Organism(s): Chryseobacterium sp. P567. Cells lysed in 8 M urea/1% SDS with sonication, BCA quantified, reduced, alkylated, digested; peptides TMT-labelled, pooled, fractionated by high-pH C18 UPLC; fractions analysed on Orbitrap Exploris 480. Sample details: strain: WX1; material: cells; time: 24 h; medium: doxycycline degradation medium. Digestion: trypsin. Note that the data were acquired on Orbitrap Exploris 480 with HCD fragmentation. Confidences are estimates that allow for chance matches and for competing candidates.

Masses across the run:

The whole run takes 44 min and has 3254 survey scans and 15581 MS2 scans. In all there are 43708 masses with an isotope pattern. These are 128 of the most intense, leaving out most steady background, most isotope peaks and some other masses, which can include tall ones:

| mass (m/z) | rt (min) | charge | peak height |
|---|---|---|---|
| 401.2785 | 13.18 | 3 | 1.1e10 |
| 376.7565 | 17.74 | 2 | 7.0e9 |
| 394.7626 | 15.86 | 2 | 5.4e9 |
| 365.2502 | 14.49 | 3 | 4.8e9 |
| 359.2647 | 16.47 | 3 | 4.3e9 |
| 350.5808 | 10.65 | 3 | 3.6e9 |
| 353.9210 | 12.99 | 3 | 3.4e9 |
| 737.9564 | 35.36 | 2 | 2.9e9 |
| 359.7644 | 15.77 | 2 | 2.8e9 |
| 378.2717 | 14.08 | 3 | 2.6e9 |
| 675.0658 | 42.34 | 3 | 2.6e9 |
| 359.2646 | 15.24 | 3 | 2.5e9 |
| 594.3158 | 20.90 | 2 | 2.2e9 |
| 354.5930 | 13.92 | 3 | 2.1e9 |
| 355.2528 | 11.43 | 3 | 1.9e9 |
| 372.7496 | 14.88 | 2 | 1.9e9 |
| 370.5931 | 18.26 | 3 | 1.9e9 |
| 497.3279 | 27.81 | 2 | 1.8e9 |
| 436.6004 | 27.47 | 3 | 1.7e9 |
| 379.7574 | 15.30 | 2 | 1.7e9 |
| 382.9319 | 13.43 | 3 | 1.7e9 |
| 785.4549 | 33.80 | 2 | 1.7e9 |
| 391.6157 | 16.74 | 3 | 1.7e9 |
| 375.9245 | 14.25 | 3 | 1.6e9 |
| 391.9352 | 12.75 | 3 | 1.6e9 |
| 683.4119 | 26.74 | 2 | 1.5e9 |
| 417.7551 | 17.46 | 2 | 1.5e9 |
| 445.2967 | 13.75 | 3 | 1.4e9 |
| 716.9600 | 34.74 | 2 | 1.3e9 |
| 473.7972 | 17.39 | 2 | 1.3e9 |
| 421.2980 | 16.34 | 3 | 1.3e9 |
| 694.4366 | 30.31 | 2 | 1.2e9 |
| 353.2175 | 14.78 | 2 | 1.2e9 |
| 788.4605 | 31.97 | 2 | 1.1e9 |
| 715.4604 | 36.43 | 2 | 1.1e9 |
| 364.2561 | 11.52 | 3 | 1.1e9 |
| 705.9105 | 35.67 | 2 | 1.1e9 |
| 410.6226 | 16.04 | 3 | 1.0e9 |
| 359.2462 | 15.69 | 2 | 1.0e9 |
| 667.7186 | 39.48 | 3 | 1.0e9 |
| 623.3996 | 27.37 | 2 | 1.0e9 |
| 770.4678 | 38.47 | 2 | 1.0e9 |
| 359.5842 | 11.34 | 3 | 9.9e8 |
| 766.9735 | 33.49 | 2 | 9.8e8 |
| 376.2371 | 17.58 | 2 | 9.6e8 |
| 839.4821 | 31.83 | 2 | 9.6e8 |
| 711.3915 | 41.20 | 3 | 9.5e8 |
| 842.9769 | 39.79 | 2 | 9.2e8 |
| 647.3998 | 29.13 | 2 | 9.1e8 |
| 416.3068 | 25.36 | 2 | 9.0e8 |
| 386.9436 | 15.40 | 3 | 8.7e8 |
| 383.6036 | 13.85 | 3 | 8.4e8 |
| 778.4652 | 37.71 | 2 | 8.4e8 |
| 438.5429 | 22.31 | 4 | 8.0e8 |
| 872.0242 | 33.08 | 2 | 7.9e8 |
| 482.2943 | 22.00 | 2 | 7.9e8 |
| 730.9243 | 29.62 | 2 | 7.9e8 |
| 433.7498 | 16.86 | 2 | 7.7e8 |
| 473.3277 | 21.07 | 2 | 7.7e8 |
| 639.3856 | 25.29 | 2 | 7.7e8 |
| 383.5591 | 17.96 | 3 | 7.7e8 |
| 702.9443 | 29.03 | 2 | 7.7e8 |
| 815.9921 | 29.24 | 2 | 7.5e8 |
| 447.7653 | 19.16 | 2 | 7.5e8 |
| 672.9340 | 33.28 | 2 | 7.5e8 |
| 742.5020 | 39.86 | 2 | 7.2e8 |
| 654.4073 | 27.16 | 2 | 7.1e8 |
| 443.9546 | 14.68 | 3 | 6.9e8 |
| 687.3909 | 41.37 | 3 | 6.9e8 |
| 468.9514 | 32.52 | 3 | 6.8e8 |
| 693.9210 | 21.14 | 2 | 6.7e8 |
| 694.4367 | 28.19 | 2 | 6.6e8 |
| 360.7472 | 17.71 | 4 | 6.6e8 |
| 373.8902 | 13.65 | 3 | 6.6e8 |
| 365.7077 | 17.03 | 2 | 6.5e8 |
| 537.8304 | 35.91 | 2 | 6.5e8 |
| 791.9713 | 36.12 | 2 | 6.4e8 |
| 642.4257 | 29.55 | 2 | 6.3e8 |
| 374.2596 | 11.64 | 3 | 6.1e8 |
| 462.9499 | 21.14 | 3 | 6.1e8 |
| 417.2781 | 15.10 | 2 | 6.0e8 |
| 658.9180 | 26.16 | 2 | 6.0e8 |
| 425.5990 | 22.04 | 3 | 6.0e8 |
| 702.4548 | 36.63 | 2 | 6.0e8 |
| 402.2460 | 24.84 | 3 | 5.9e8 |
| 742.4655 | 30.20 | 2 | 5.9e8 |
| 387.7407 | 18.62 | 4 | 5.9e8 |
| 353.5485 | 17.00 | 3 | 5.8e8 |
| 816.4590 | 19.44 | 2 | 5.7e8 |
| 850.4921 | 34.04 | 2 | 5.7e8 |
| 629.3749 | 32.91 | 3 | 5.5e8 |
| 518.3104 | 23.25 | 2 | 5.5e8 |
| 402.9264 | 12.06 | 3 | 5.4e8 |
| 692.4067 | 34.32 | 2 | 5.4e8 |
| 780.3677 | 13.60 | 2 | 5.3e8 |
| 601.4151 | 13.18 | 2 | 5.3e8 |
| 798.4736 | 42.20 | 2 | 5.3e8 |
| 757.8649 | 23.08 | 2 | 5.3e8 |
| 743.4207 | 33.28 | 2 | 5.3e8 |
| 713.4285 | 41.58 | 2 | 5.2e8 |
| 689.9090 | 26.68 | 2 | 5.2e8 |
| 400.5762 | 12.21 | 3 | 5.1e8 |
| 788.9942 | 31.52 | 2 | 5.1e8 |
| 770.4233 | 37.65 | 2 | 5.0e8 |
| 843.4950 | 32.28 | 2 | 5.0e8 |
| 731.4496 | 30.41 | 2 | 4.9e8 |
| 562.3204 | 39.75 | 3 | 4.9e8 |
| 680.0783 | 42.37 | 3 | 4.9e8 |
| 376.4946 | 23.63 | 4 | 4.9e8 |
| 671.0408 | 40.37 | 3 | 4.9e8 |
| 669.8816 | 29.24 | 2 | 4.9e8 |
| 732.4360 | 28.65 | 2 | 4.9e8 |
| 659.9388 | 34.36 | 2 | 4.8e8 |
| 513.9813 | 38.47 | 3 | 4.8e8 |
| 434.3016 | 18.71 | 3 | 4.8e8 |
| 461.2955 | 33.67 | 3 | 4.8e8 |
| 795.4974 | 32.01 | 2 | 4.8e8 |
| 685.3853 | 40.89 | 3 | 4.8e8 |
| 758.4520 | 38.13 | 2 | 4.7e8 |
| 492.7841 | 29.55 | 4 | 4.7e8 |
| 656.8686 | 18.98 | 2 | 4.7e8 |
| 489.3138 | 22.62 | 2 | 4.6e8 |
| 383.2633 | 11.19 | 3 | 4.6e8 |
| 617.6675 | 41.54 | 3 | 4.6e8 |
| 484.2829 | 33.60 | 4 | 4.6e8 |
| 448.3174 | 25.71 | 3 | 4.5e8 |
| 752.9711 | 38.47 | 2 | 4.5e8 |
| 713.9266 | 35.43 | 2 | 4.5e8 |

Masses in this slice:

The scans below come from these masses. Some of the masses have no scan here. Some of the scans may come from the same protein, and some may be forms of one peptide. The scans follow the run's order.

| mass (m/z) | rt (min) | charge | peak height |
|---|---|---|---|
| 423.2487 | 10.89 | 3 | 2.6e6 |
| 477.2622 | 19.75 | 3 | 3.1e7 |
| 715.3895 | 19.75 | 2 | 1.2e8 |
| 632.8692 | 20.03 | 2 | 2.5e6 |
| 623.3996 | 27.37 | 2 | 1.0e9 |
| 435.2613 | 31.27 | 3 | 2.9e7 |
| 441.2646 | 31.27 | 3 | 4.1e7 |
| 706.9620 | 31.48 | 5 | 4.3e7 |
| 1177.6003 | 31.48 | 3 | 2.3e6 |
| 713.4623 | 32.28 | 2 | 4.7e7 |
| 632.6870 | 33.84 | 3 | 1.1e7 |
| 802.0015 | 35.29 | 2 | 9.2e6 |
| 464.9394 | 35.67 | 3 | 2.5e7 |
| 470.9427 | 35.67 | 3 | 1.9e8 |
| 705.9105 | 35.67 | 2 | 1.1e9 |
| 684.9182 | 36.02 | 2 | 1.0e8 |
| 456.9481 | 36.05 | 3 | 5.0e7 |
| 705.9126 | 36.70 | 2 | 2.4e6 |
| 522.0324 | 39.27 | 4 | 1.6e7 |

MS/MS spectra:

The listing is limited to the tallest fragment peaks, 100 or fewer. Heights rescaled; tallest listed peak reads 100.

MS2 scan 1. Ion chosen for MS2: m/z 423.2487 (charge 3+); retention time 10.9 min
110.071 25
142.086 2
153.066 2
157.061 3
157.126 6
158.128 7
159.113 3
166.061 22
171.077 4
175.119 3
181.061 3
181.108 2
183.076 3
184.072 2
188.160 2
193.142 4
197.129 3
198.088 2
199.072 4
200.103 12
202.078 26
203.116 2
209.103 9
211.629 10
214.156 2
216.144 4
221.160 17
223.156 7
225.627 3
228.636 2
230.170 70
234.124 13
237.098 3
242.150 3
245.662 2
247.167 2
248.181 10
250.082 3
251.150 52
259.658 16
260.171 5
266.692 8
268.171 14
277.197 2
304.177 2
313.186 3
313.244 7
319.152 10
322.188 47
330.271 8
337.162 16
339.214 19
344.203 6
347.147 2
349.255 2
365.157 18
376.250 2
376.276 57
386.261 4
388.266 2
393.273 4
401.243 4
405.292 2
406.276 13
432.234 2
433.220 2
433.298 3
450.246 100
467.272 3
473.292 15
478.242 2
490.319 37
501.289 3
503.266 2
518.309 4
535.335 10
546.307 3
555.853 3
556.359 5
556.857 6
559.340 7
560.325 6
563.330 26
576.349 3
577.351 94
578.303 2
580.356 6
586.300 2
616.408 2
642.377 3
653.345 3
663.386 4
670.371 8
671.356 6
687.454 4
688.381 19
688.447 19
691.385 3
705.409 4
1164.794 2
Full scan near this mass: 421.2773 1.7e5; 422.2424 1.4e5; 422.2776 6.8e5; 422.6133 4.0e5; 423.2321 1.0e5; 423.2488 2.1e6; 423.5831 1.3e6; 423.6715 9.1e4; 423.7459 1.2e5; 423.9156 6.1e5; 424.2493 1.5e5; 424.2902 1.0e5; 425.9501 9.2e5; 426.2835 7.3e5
Peptide: IHAQIQSNK(tmt)
Estimated probability: 0.99
Annotation: 110.071: immonium H, 181.108: HA-CO internal, 200.103: AQ internal, 209.103: HA internal, 214.156: QI-CO internal, 223.156: a2, 225.627: b4(2+), 230.170: intact tag, 242.150: QI internal, 245.662: y2(2+), 251.150: b2, 304.177: b3-H2O, 313.186: AQI internal, 322.188: b3, 337.162: HAQ internal, 344.203: y4-H2O(2+), 376.276: y1, 432.234: b4-H2O, 433.220: b4-NH3, 450.246: b4, 473.292: y2-NH3, 490.319: y2, 535.335: a5, 546.307: b5-NH3, 559.340: y3-H2O, 560.325: y3-NH3, 563.330: b5, 577.351: y3, 688.381: y4-NH3, 691.385: b6, 705.409: y4

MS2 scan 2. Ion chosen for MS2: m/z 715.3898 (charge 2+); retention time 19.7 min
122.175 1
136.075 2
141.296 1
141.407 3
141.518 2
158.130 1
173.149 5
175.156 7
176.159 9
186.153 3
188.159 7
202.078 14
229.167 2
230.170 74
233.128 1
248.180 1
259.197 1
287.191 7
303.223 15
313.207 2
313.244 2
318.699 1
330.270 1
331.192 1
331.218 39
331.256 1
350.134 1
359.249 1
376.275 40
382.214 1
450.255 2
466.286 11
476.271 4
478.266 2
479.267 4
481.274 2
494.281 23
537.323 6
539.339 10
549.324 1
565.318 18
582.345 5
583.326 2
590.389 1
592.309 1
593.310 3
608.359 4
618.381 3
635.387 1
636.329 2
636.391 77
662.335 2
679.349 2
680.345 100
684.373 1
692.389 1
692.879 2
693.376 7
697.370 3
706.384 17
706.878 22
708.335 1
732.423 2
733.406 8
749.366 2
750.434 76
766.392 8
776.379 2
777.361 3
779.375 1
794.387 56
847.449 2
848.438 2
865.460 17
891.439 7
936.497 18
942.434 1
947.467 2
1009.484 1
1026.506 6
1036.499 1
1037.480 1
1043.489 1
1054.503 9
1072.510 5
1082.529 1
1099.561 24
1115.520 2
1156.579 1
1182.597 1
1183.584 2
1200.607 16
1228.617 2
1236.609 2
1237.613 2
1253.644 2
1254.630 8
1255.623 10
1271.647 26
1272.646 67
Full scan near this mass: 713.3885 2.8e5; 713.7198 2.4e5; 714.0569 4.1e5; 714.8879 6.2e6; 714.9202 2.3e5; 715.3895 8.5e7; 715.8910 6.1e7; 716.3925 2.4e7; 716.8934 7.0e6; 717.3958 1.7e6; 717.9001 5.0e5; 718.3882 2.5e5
Peptide: (tmt)-TYADNPYK(tmt)
Estimated probability: 0.99
Annotation: 136.075: immonium Y, 230.170: intact tag, 303.223: a1, 331.218: b1, 350.134: YAD internal, 359.249: y1-NH3, 376.275: y1, 466.286: a2, 476.271: b2-H2O, 494.281: b2, 537.323: a3, 539.339: y2, 565.318: b3, 618.381: y3-H2O, 636.391: y3, 662.335: b4-H2O, 680.345: b4, 706.384: prec-H2O(2+), 706.878: prec-NH3(2+), 732.423: y4-H2O, 733.406: y4-NH3, 750.434: y4, 766.392: a5, 776.379: b5-H2O, 777.361: b5-NH3, 794.387: b5, 847.449: y5-H2O, 848.438: y5-NH3, 865.460: y5, 891.439: b6, 936.497: y6, 1026.506: a7, 1036.499: b7-H2O, 1037.480: b7-NH3, 1054.503: b7, 1082.529: y7-NH3, 1099.561: y7

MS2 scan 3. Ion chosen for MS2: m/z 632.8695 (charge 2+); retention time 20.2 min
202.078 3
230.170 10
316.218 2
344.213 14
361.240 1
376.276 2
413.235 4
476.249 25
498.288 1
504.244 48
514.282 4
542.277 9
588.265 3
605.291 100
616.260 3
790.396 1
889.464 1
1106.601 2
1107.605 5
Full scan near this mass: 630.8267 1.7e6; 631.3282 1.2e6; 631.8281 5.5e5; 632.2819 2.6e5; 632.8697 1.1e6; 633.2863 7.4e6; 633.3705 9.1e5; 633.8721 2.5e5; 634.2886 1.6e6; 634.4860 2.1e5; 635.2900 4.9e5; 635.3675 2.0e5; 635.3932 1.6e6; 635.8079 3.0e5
Peptide: (tmt)-C(cam)EGTIVK(tmt)
Estimated probability: 0.90
Annotation: 230.170: intact tag, 376.276: y1, 790.396: b5, 889.464: b6

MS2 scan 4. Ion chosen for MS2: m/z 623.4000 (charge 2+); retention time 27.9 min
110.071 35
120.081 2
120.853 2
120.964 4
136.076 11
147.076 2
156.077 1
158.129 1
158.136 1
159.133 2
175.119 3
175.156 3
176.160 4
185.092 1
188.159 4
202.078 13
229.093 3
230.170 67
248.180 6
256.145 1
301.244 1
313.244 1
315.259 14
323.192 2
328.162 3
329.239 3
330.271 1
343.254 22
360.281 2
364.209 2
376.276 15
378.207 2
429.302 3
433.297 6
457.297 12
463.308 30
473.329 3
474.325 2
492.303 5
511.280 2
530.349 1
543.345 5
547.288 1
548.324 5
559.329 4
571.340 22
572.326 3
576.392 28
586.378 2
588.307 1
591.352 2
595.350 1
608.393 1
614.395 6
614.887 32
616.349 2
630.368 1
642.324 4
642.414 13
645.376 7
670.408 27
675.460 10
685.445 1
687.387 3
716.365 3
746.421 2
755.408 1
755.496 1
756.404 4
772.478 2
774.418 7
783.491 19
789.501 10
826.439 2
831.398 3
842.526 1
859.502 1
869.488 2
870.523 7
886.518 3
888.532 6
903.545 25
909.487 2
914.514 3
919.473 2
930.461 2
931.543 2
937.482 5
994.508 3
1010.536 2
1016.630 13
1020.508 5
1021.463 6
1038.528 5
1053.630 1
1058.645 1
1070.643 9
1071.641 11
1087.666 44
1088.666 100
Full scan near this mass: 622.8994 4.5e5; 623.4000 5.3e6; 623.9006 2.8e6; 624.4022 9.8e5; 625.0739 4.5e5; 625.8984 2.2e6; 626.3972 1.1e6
Peptide: (tmt)-LNNVISK(tmt)
Estimated probability: 0.60
Not ruled out: (tmt)-LNNVLSK(tmt) (0.35)
Annotation, taking the likeliest candidate: 230.170: intact tag, 315.259: a1, 328.162: NNV internal, 343.254: b1, 376.276: y1, 429.302: a2, 457.297: b2, 463.308: y2, 543.345: a3, 571.340: b3, 576.392: y3, 614.395: prec-H2O(2+), 614.887: prec-NH3(2+), 642.414: a4, 670.408: b4, 675.460: y4, 755.496: a5, 772.478: y5-NH3, 783.491: b5, 789.501: y5, 842.526: a6, 870.523: b6, 886.518: y6-NH3, 903.545: y6

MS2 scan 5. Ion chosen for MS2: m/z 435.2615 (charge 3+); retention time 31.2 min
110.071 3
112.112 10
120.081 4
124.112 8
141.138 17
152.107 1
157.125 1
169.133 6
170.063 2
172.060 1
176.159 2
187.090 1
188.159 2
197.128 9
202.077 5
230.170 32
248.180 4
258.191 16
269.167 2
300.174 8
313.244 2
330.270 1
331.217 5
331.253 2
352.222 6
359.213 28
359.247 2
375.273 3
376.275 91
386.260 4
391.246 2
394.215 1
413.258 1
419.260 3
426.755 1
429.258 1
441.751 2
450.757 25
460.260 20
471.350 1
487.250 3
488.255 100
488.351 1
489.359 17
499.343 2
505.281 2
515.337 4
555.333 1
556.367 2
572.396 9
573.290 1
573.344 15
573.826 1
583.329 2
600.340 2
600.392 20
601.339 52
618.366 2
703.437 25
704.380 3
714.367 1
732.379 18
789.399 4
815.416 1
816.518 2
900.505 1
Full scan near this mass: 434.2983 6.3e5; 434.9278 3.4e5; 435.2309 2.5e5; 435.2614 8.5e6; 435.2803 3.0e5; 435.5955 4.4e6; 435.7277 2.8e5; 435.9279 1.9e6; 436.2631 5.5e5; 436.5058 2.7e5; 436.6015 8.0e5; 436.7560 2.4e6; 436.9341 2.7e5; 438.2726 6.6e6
Peptide: (tmt)-EELMT(-h2o)LK(tmt)
Estimated probability: 0.90
Annotation: 169.133: T(-h2o)L-CO internal, 197.128: T(-h2o)L internal, 230.170: intact tag, 331.217: a1, 352.222: y4(2+), 359.213: b1, 359.247: y1-NH3, 376.275: y1, 429.258: prec-H2O(3+), 460.260: a2, 471.350: y2-H2O, 488.255: b2, 489.359: y2, 572.396: y3, 573.344: a3, 583.329: b3-H2O, 601.339: b3, 703.437: y4, 704.380: a4, 714.367: b4-H2O, 732.379: b4, 815.416: b5, 816.518: y5

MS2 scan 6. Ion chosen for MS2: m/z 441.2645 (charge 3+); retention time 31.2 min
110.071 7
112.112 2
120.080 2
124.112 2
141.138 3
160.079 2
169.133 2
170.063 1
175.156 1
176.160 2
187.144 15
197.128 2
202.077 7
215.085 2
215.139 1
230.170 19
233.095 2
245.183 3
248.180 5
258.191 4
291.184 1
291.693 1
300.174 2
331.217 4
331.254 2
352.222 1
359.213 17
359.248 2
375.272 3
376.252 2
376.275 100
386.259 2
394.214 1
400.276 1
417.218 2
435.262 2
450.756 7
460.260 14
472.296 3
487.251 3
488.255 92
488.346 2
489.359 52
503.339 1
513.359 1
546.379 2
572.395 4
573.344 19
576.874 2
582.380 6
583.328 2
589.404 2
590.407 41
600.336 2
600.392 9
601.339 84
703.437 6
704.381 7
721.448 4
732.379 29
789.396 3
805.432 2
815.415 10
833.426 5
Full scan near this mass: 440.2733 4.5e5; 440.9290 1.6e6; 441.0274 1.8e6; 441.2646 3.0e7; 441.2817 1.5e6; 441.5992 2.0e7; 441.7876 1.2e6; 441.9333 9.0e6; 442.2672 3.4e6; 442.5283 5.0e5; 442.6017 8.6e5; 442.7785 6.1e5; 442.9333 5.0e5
Compared with scan 5, this peptide measures about 18.01 Da heavier. Recurring here: scan 5's b1, b2, b3, b4, y1 and y2. Shifted by that mass: that scan's b5 to 833.426, y3 to 590.407, y4 to 721.448.
Peptide: (tmt)-EELMTLK(tmt)
Estimated probability: 0.95
Annotation: 187.144: TL-CO internal, 197.128: TL-H2O internal, 215.085: MT-H2O internal, 215.139: TL internal, 230.170: intact tag, 233.095: MT internal, 245.183: y2(2+), 331.217: a1, 352.222: y4-H2O(2+), 359.213: b1, 359.248: y1-NH3, 376.275: y1, 435.262: prec-H2O(3+), 460.260: a2, 488.255: b2, 489.359: y2, 572.395: y3-H2O, 573.344: a3, 583.328: b3-H2O, 590.407: y3, 601.339: b3, 703.437: y4-H2O, 704.381: a4, 721.448: y4, 732.379: b4, 805.432: a5, 815.415: b5-H2O, 833.426: b5

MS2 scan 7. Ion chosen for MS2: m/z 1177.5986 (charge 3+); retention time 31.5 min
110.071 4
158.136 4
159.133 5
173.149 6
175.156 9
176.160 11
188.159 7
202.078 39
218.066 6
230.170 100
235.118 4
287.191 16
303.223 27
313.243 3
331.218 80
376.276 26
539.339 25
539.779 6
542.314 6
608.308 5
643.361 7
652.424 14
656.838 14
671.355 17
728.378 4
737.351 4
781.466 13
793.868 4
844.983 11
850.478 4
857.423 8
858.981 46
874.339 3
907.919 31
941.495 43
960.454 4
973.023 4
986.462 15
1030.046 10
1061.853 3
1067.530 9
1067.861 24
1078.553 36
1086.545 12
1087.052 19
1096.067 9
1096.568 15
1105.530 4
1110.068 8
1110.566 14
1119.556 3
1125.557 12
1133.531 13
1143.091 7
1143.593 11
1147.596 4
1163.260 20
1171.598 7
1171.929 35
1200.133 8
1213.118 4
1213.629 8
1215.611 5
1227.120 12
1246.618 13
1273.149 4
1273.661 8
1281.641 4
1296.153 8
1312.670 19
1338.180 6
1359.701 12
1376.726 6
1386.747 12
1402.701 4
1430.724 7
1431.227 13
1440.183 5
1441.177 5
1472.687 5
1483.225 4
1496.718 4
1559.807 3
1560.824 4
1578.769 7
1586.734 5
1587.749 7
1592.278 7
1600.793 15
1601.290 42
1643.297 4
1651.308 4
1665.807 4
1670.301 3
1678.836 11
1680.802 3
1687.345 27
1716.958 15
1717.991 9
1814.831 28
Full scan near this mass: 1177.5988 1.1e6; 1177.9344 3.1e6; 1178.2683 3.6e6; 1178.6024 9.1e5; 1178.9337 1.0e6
Peptide: (tmt)-TPNEGEEFLLK(tmt)PMNC(cam)PHHC(cam)EIYK(tmt)
Estimated probability: 0.99
Annotation: 110.071: immonium H, 230.170: intact tag, 235.118: PH internal, 303.223: a1, 331.218: b1, 376.276: y1, 539.339: y2, 539.779: y6(2+), 542.314: b3, 608.308: y7(2+), 643.361: a4, 652.424: y3, 656.838: y8(2+), 671.355: b4, 728.378: b5, 781.466: y4, 793.868: y10(2+), 850.478: b11-NH3(2+), 857.423: b6, 858.981: b11(2+), 907.919: y12(2+), 941.495: y5, 973.023: b13(2+), 986.462: b7, 1030.046: b14(2+), 1067.530: y22(3+), 1067.861: y22(3+) iso1, 1078.553: y6, 1086.545: y13(2+), 1087.052: y13(2+) iso1, 1105.530: a8, 1110.068: b15(2+), 1110.566: b15(2+) iso1, 1133.531: b8, 1143.091: y14(2+), 1143.593: y14(2+) iso1, 1171.598: prec-H2O(3+), 1171.929: prec-NH3(3+), 1215.611: y7, 1227.120: b17(2+), 1246.618: b9, 1312.670: y8, 1359.701: b10, 1430.724: y19(2+), 1431.227: y19(2+) iso1, 1440.183: b20(2+), 1472.687: y9, 1496.718: b21(2+), 1586.734: y10, 1587.749: y10 iso1, 1592.278: y22-NH3(2+), 1600.793: y22(2+), 1601.290: y22(2+) iso1, 1716.958: b11, 1814.831: y12

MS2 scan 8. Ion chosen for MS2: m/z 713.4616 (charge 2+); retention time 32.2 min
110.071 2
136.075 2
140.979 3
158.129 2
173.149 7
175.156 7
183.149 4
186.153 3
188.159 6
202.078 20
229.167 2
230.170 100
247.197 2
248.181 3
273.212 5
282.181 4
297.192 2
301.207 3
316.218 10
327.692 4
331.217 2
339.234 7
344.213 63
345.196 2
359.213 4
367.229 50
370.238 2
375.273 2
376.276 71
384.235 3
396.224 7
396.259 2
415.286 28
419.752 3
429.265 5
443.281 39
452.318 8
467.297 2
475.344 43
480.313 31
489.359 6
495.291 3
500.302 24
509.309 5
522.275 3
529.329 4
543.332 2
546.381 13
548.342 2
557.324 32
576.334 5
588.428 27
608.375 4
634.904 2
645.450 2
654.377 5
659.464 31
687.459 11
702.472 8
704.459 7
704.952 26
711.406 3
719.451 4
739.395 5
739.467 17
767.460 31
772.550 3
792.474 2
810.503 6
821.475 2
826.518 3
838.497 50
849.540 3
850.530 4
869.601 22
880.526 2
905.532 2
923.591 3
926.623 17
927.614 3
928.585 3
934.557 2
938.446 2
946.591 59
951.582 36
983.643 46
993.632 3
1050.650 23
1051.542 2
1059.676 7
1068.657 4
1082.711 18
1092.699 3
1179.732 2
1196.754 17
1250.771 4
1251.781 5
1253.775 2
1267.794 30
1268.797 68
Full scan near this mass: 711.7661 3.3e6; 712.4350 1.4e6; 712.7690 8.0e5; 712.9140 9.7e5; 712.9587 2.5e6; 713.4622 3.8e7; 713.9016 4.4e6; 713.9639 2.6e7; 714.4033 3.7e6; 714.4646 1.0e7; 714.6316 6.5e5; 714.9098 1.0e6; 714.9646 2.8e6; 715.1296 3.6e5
Peptide: (tmt)-NVGGPIAIVK(tmt)
Estimated probability: 0.99
Annotation: 230.170: intact tag, 282.181: PIA internal, 316.218: a1, 344.213: b1, 376.276: y1, 415.286: a2, 443.281: b2, 475.344: y2, 500.302: b3, 529.329: a4, 557.324: b4, 588.428: y3, 654.377: b5, 659.464: y4, 704.459: prec-H2O(2+), 704.952: prec-NH3(2+), 739.467: a6, 767.460: b6, 772.550: y5, 810.503: a7, 821.475: b7-NH3, 838.497: b7, 869.601: y6, 923.591: a8, 926.623: y7, 934.557: b8-NH3, 951.582: b8, 983.643: y8, 1050.650: b9, 1082.711: y9

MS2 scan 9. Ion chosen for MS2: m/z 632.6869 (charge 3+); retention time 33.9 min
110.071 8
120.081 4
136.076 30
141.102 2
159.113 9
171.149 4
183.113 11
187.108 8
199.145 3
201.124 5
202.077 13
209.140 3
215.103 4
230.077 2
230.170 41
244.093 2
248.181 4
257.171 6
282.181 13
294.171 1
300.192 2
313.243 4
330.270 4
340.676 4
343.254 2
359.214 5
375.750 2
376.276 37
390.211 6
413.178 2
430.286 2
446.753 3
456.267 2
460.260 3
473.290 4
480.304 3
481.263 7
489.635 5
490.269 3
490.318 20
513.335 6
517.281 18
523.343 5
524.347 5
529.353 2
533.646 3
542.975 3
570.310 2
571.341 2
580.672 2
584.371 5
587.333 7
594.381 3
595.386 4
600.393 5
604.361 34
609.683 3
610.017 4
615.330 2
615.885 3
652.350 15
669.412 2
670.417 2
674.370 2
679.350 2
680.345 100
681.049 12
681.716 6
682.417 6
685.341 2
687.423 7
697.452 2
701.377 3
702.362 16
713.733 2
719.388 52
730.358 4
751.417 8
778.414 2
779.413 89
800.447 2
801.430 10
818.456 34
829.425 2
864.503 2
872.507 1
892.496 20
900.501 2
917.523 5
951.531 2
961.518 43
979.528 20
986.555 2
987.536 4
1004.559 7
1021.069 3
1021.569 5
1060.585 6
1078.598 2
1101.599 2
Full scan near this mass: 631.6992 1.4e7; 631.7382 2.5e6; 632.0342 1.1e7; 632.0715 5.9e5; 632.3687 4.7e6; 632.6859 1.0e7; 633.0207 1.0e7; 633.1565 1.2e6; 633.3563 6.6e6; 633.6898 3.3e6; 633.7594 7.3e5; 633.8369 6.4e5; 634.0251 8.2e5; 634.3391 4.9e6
Peptide: (tmt)-ETGYVLSVVDNNK(tmt)
Estimated probability: 0.99
Annotation: 136.076: immonium Y, 159.113: SV-CO internal, 171.149: VV-CO internal, 183.113: LS-H2O internal, 187.108: SV internal, 199.145: VV internal, 201.124: LS internal, 215.103: VD internal, 230.077: DN internal, 230.170: intact tag, 282.181: VLS-H2O internal, 294.171: y3-NH3(2+), 300.192: VLS internal, 359.214: b1, 376.276: y1, 460.260: b2, 473.290: y2-NH3, 490.318: y2, 517.281: b3, 587.333: y3-NH3, 604.361: y3, 652.350: a4, 680.345: b4, 701.377: y4-H2O, 702.362: y4-NH3, 719.388: y4, 751.417: a5, 779.413: b5, 800.447: y5-H2O, 801.430: y5-NH3, 818.456: y5, 864.503: a6, 892.496: b6, 900.501: y6-NH3, 917.523: y6, 951.531: a7, 961.518: b7-H2O, 979.528: b7, 986.555: y7-H2O, 987.536: y7-NH3, 1004.559: y7, 1060.585: b8-H2O, 1078.598: b8

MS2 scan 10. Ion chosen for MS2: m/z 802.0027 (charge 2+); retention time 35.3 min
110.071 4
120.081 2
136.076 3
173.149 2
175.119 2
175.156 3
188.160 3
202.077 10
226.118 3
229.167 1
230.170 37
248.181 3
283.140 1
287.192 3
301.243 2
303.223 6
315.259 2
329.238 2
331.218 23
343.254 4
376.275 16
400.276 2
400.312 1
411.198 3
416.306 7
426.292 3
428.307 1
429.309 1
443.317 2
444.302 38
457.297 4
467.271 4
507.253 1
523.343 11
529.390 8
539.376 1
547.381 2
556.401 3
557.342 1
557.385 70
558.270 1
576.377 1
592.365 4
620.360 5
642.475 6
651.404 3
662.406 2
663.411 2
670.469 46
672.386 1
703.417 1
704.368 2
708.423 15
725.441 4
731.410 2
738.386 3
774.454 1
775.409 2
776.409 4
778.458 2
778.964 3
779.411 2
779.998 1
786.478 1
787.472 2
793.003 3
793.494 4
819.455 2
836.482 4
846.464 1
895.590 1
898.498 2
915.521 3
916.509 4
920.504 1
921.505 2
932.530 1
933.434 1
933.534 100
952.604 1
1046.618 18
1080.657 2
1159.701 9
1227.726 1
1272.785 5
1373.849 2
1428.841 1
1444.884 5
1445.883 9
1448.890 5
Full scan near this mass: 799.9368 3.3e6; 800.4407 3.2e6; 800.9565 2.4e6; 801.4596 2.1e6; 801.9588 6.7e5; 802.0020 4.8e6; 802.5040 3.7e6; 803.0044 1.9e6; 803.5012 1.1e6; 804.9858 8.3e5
Peptide: (tmt)-TIIIPQGQFK(tmt)
Estimated probability: 0.99
Annotation: 120.081: immonium F, 226.118: PQ internal, 230.170: intact tag, 283.140: PQG internal, 303.223: a1, 331.218: b1, 376.275: y1, 411.198: PQGQ internal, 416.306: a2, 426.292: b2-H2O, 444.302: b2, 467.271: y6(2+), 523.343: y2, 529.390: a3, 539.376: b3-H2O, 557.385: b3, 558.270: PQGQF internal, 642.475: a4, 651.404: y3, 670.469: b4, 708.423: y4, 793.003: prec-H2O(2+), 793.494: prec-NH3(2+), 819.455: y5-NH3, 836.482: y5, 916.509: y6-NH3, 933.534: y6, 952.604: b7, 1046.618: y7, 1080.657: b8, 1159.701: y8, 1227.726: b9, 1272.785: y9

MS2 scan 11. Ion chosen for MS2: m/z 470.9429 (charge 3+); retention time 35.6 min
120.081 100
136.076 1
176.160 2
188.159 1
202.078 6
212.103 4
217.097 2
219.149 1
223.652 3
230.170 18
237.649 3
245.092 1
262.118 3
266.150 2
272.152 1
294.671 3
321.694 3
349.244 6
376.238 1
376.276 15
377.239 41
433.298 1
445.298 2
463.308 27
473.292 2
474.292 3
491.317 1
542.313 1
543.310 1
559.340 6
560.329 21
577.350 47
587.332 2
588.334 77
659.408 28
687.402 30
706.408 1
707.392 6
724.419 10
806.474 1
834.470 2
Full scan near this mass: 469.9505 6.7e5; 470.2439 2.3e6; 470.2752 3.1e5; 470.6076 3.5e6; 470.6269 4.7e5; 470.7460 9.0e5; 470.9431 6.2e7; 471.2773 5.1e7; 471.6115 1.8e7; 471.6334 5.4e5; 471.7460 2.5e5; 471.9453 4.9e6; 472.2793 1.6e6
Peptide: (tmt)-FPNVFNSK(tmt)
Estimated probability: 0.99
Annotation: 120.081: immonium F, 212.103: PN internal, 230.170: intact tag, 262.118: FN internal, 349.244: a1, 376.276: y1, 377.239: b1, 445.298: y2-H2O, 463.308: y2, 474.292: b2, 559.340: y3-H2O, 577.350: y3, 588.334: b3, 659.408: a4, 687.402: b4, 706.408: y4-H2O, 707.392: y4-NH3, 724.419: y4, 806.474: a5, 834.470: b5

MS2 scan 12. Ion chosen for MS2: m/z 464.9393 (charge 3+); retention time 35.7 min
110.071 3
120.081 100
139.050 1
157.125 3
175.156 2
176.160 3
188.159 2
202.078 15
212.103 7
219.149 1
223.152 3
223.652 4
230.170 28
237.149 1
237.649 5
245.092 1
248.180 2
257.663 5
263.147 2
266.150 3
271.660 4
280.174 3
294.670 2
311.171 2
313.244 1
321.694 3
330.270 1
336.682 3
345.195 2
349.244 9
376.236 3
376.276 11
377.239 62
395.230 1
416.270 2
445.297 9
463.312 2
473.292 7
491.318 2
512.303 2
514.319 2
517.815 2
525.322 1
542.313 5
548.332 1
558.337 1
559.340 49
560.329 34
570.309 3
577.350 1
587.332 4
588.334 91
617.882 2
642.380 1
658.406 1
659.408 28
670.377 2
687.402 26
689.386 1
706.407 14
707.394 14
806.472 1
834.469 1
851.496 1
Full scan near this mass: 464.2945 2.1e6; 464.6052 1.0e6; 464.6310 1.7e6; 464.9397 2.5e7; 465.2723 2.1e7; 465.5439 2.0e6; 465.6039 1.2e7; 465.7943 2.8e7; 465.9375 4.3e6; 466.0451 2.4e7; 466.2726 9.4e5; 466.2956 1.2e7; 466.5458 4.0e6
Relative to scan 11, the neutral mass is about 18.01 Da lighter. Recurring here: scan 11's b1, b3, b4, b5 and y1. Moved by the same mass: scan 11's y2 to 445.297, y3 to 559.340, y4 to 706.407.
Peptide: (tmt)-FPNVFNS(-h2o)K(tmt)
Estimated probability: 0.90
Annotation: 120.081: immonium F, 212.103: PN internal, 223.152: y2(2+), 230.170: intact tag, 271.660: y3-NH3(2+), 280.174: y3(2+), 311.171: PNV internal, 345.195: y4-NH3(2+), 349.244: a1, 376.276: y1, 377.239: b1, 445.297: y2, 542.313: y3-NH3, 559.340: y3, 588.334: b3, 659.408: a4, 670.377: b4-NH3, 687.402: b4, 689.386: y4-NH3, 706.407: y4, 806.472: a5, 834.469: b5

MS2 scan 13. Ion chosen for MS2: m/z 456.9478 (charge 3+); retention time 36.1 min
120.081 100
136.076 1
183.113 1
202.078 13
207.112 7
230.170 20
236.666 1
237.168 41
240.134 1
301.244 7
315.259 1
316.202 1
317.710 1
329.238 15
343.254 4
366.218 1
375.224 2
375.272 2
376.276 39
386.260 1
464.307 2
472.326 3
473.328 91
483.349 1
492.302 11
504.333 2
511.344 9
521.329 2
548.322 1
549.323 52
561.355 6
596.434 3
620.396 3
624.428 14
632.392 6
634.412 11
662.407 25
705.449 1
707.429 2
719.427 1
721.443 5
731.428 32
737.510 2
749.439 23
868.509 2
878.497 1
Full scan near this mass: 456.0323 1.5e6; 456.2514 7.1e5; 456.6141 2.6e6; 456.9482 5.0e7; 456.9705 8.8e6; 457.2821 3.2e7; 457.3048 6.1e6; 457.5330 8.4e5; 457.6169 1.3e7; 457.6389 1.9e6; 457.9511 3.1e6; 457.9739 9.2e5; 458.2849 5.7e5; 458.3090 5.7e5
Peptide: (tmt)-VYGISFPK(tmt)
Estimated probability: 0.99
Annotation: 120.081: immonium F, 136.076: immonium Y, 230.170: intact tag, 237.168: y2(2+), 301.244: a1, 329.238: b1, 376.276: y1, 464.307: a2, 473.328: y2, 492.302: b2, 521.329: a3, 549.323: b3, 620.396: y3, 634.412: a4, 662.407: b4, 707.429: y4, 721.443: a5, 731.428: b5-H2O, 749.439: b5, 878.497: b6-H2O

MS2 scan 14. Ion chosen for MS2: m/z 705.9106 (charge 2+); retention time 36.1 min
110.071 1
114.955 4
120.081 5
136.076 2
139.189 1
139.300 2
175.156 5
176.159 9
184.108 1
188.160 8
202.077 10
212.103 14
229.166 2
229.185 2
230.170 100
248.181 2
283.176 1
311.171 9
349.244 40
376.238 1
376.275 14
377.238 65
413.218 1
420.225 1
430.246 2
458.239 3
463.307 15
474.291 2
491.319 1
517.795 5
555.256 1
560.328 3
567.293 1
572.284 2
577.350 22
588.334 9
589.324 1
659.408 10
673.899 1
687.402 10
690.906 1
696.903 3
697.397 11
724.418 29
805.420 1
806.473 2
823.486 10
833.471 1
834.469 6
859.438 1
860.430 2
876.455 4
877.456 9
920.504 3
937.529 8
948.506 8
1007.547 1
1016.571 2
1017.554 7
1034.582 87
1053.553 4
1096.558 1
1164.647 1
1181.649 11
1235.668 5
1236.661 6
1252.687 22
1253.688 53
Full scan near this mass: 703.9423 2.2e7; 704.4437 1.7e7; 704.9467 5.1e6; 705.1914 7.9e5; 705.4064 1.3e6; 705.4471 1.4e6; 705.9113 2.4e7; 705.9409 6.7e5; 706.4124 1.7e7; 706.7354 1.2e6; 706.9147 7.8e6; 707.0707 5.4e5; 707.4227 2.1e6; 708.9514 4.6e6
The same neutral mass as scan 11, at another charge. Shared peaks include that scan's b2, b3, b4, b5, y1, y2, y3 and y4.
Peptide: (tmt)-FPNVFNSK(tmt)
Estimated probability: 0.99
Annotation: 120.081: immonium F, 184.108: PN-CO internal, 212.103: PN internal, 230.170: intact tag, 311.171: PNV internal, 349.244: a1, 376.275: y1, 377.238: b1, 458.239: PNVF internal, 463.307: y2, 474.291: b2, 517.795: y7(2+), 560.328: y3-NH3, 572.284: PNVFN internal, 577.350: y3, 588.334: b3, 659.408: a4, 687.402: b4, 696.903: prec-H2O(2+), 697.397: prec-NH3(2+), 724.418: y4, 806.473: a5, 823.486: y5, 834.469: b5, 920.504: y6-NH3, 937.529: y6, 948.506: b6, 1016.571: y7-H2O, 1034.582: y7

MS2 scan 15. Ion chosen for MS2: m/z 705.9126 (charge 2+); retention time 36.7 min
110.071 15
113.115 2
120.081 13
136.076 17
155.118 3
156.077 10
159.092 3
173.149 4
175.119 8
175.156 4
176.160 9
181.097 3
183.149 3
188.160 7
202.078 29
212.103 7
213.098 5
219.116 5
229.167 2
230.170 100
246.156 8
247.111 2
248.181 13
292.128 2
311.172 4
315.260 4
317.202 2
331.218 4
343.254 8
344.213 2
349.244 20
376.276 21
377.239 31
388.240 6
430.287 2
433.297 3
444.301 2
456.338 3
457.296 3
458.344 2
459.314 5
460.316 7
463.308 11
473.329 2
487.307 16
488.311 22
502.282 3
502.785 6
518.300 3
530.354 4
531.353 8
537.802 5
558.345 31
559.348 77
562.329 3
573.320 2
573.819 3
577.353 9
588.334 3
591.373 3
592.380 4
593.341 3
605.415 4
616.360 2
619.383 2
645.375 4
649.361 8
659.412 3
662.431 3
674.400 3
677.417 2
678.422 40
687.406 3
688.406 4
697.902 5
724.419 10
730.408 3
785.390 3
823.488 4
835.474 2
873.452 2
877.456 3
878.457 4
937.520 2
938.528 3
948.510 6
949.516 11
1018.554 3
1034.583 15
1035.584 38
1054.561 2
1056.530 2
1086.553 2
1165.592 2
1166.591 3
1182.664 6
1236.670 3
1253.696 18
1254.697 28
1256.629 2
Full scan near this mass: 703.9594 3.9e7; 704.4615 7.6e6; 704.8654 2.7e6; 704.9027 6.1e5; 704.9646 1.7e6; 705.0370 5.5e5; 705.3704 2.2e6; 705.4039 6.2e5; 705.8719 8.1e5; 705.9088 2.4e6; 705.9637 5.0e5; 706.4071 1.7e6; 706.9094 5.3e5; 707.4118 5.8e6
The same neutral mass as scan 11, at another charge. The peaks in common include scan 11's b1, b3, b4, y1, y2, y3 and y4.
Peptide: (tmt)-FPNVFNSK(tmt)
Estimated probability: 0.99
Annotation: 120.081: immonium F, 230.170: intact tag, 311.172: PNV internal, 349.244: a1, 376.276: y1, 377.239: b1, 463.308: y2, 577.353: y3, 588.334: b3, 659.412: a4, 687.406: b4, 724.419: y4, 823.488: y5, 948.510: b6, 1034.583: y7

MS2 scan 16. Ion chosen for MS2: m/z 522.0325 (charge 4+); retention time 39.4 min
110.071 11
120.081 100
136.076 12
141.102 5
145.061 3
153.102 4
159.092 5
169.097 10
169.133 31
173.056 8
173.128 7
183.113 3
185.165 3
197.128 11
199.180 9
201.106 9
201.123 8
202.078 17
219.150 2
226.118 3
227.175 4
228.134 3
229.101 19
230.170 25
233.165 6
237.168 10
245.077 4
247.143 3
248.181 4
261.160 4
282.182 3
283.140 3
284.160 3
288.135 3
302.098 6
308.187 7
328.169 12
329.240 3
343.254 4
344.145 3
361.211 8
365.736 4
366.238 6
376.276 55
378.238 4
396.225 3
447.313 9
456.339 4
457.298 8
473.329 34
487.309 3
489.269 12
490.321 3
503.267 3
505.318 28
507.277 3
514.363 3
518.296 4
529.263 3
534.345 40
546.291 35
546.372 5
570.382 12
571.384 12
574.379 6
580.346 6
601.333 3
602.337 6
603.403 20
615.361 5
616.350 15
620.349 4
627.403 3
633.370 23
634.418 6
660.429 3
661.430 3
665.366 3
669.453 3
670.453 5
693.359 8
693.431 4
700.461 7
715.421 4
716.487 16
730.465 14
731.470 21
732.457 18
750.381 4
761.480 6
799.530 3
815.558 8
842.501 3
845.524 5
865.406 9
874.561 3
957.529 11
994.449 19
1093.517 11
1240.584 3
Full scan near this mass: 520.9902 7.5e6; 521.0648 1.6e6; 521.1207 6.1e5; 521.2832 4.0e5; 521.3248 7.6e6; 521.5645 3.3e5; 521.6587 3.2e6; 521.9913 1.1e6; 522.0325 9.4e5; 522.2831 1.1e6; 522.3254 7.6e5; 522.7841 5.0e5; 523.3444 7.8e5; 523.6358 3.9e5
Peptide: (tmt)-MQGFGDEVFIVQEK(tmt)
Estimated probability: 0.99
Annotation: 120.081: immonium F, 230.170: intact tag, 302.098: GDE internal, 308.187: y3-H2O(2+), 344.145: DEV internal, 361.211: b1, 376.276: y1, 487.309: y2-H2O, 489.269: b2, 505.318: y2, 518.296: a3, 529.263: b3-NH3, 546.291: b3, 615.361: y3-H2O, 616.350: y3-NH3, 665.366: a4, 693.359: b4, 715.421: y4-NH3, 750.381: b5, 845.524: y5, 865.406: b6, 994.449: b7, 1093.517: b8, 1240.584: b9

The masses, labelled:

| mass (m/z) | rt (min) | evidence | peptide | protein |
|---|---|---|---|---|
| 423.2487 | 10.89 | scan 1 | IHAQIQSNK(tmt) | yidC |
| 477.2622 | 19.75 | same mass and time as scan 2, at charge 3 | (tmt)-TYADNPYK(tmt) | thrS |
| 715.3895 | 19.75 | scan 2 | (tmt)-TYADNPYK(tmt) | thrS |
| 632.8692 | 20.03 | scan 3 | (tmt)-C(cam)EGTIVK(tmt) | RNA ligase (ATP) (A0A411DPP0) |
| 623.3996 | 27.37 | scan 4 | (tmt)-LNNVISK(tmt) (I or L uncertain) | RNA ligase (ATP) (A0A411DPP0) |
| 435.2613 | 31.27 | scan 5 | (tmt)-EELMT(-h2o)LK(tmt) | RNA ligase (ATP) (A0A411DPP0) |
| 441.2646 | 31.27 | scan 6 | (tmt)-EELMTLK(tmt) | RNA ligase (ATP) (A0A411DPP0) |
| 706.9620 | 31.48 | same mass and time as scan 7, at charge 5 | (tmt)-TPNEGEEFLLK(tmt)PMNC(cam)PHHC(cam)EIYK(tmt) | thrS |
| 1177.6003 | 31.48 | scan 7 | (tmt)-TPNEGEEFLLK(tmt)PMNC(cam)PHHC(cam)EIYK(tmt) | thrS |
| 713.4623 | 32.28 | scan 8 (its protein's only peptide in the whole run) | (tmt)-NVGGPIAIVK(tmt) | rseP (rests on one peptide) |
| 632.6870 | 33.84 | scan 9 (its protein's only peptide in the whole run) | (tmt)-ETGYVLSVVDNNK(tmt) | Nucleoid-associated protein (A0A411DJK3) (rests on one peptide) |
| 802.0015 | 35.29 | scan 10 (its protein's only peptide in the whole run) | (tmt)-TIIIPQGQFK(tmt) | SMC family ATPase (A0A411DPD4) (rests on one peptide) |
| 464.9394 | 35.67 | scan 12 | (tmt)-FPNVFNS(-h2o)K(tmt) | RNA ligase (ATP) (A0A411DPP0) |
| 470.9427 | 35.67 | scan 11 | (tmt)-FPNVFNSK(tmt) | RNA ligase (ATP) (A0A411DPP0) |
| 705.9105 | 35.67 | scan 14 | (tmt)-FPNVFNSK(tmt) | RNA ligase (ATP) (A0A411DPP0) |
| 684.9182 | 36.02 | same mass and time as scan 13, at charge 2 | (tmt)-VYGISFPK(tmt) | thrS |
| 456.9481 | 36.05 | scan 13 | (tmt)-VYGISFPK(tmt) | thrS |
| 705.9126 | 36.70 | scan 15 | (tmt)-FPNVFNSK(tmt) | RNA ligase (ATP) (A0A411DPP0) |
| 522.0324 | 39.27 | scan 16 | (tmt)-MQGFGDEVFIVQEK(tmt) | RNA ligase (ATP) (A0A411DPP0) |

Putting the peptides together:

- Scans 2, 7 and 13: 3 peptides of Threonine--tRNA ligase (thrS, A0A411DN11, Chryseobacterium indologenes). These scans cover residues 148-155, 215-222 and 321-343 of its 639 residues.
- Scans 3, 4, 5, 6, 11, 12, 14, 15 and 16: 5 peptides of RNA ligase (ATP) (EU348_14590, A0A411DPP0, Chryseobacterium indologenes). These scans cover residues 23-36, 178-185, 200-206, 268-274 and 331-337 of its 338 residues.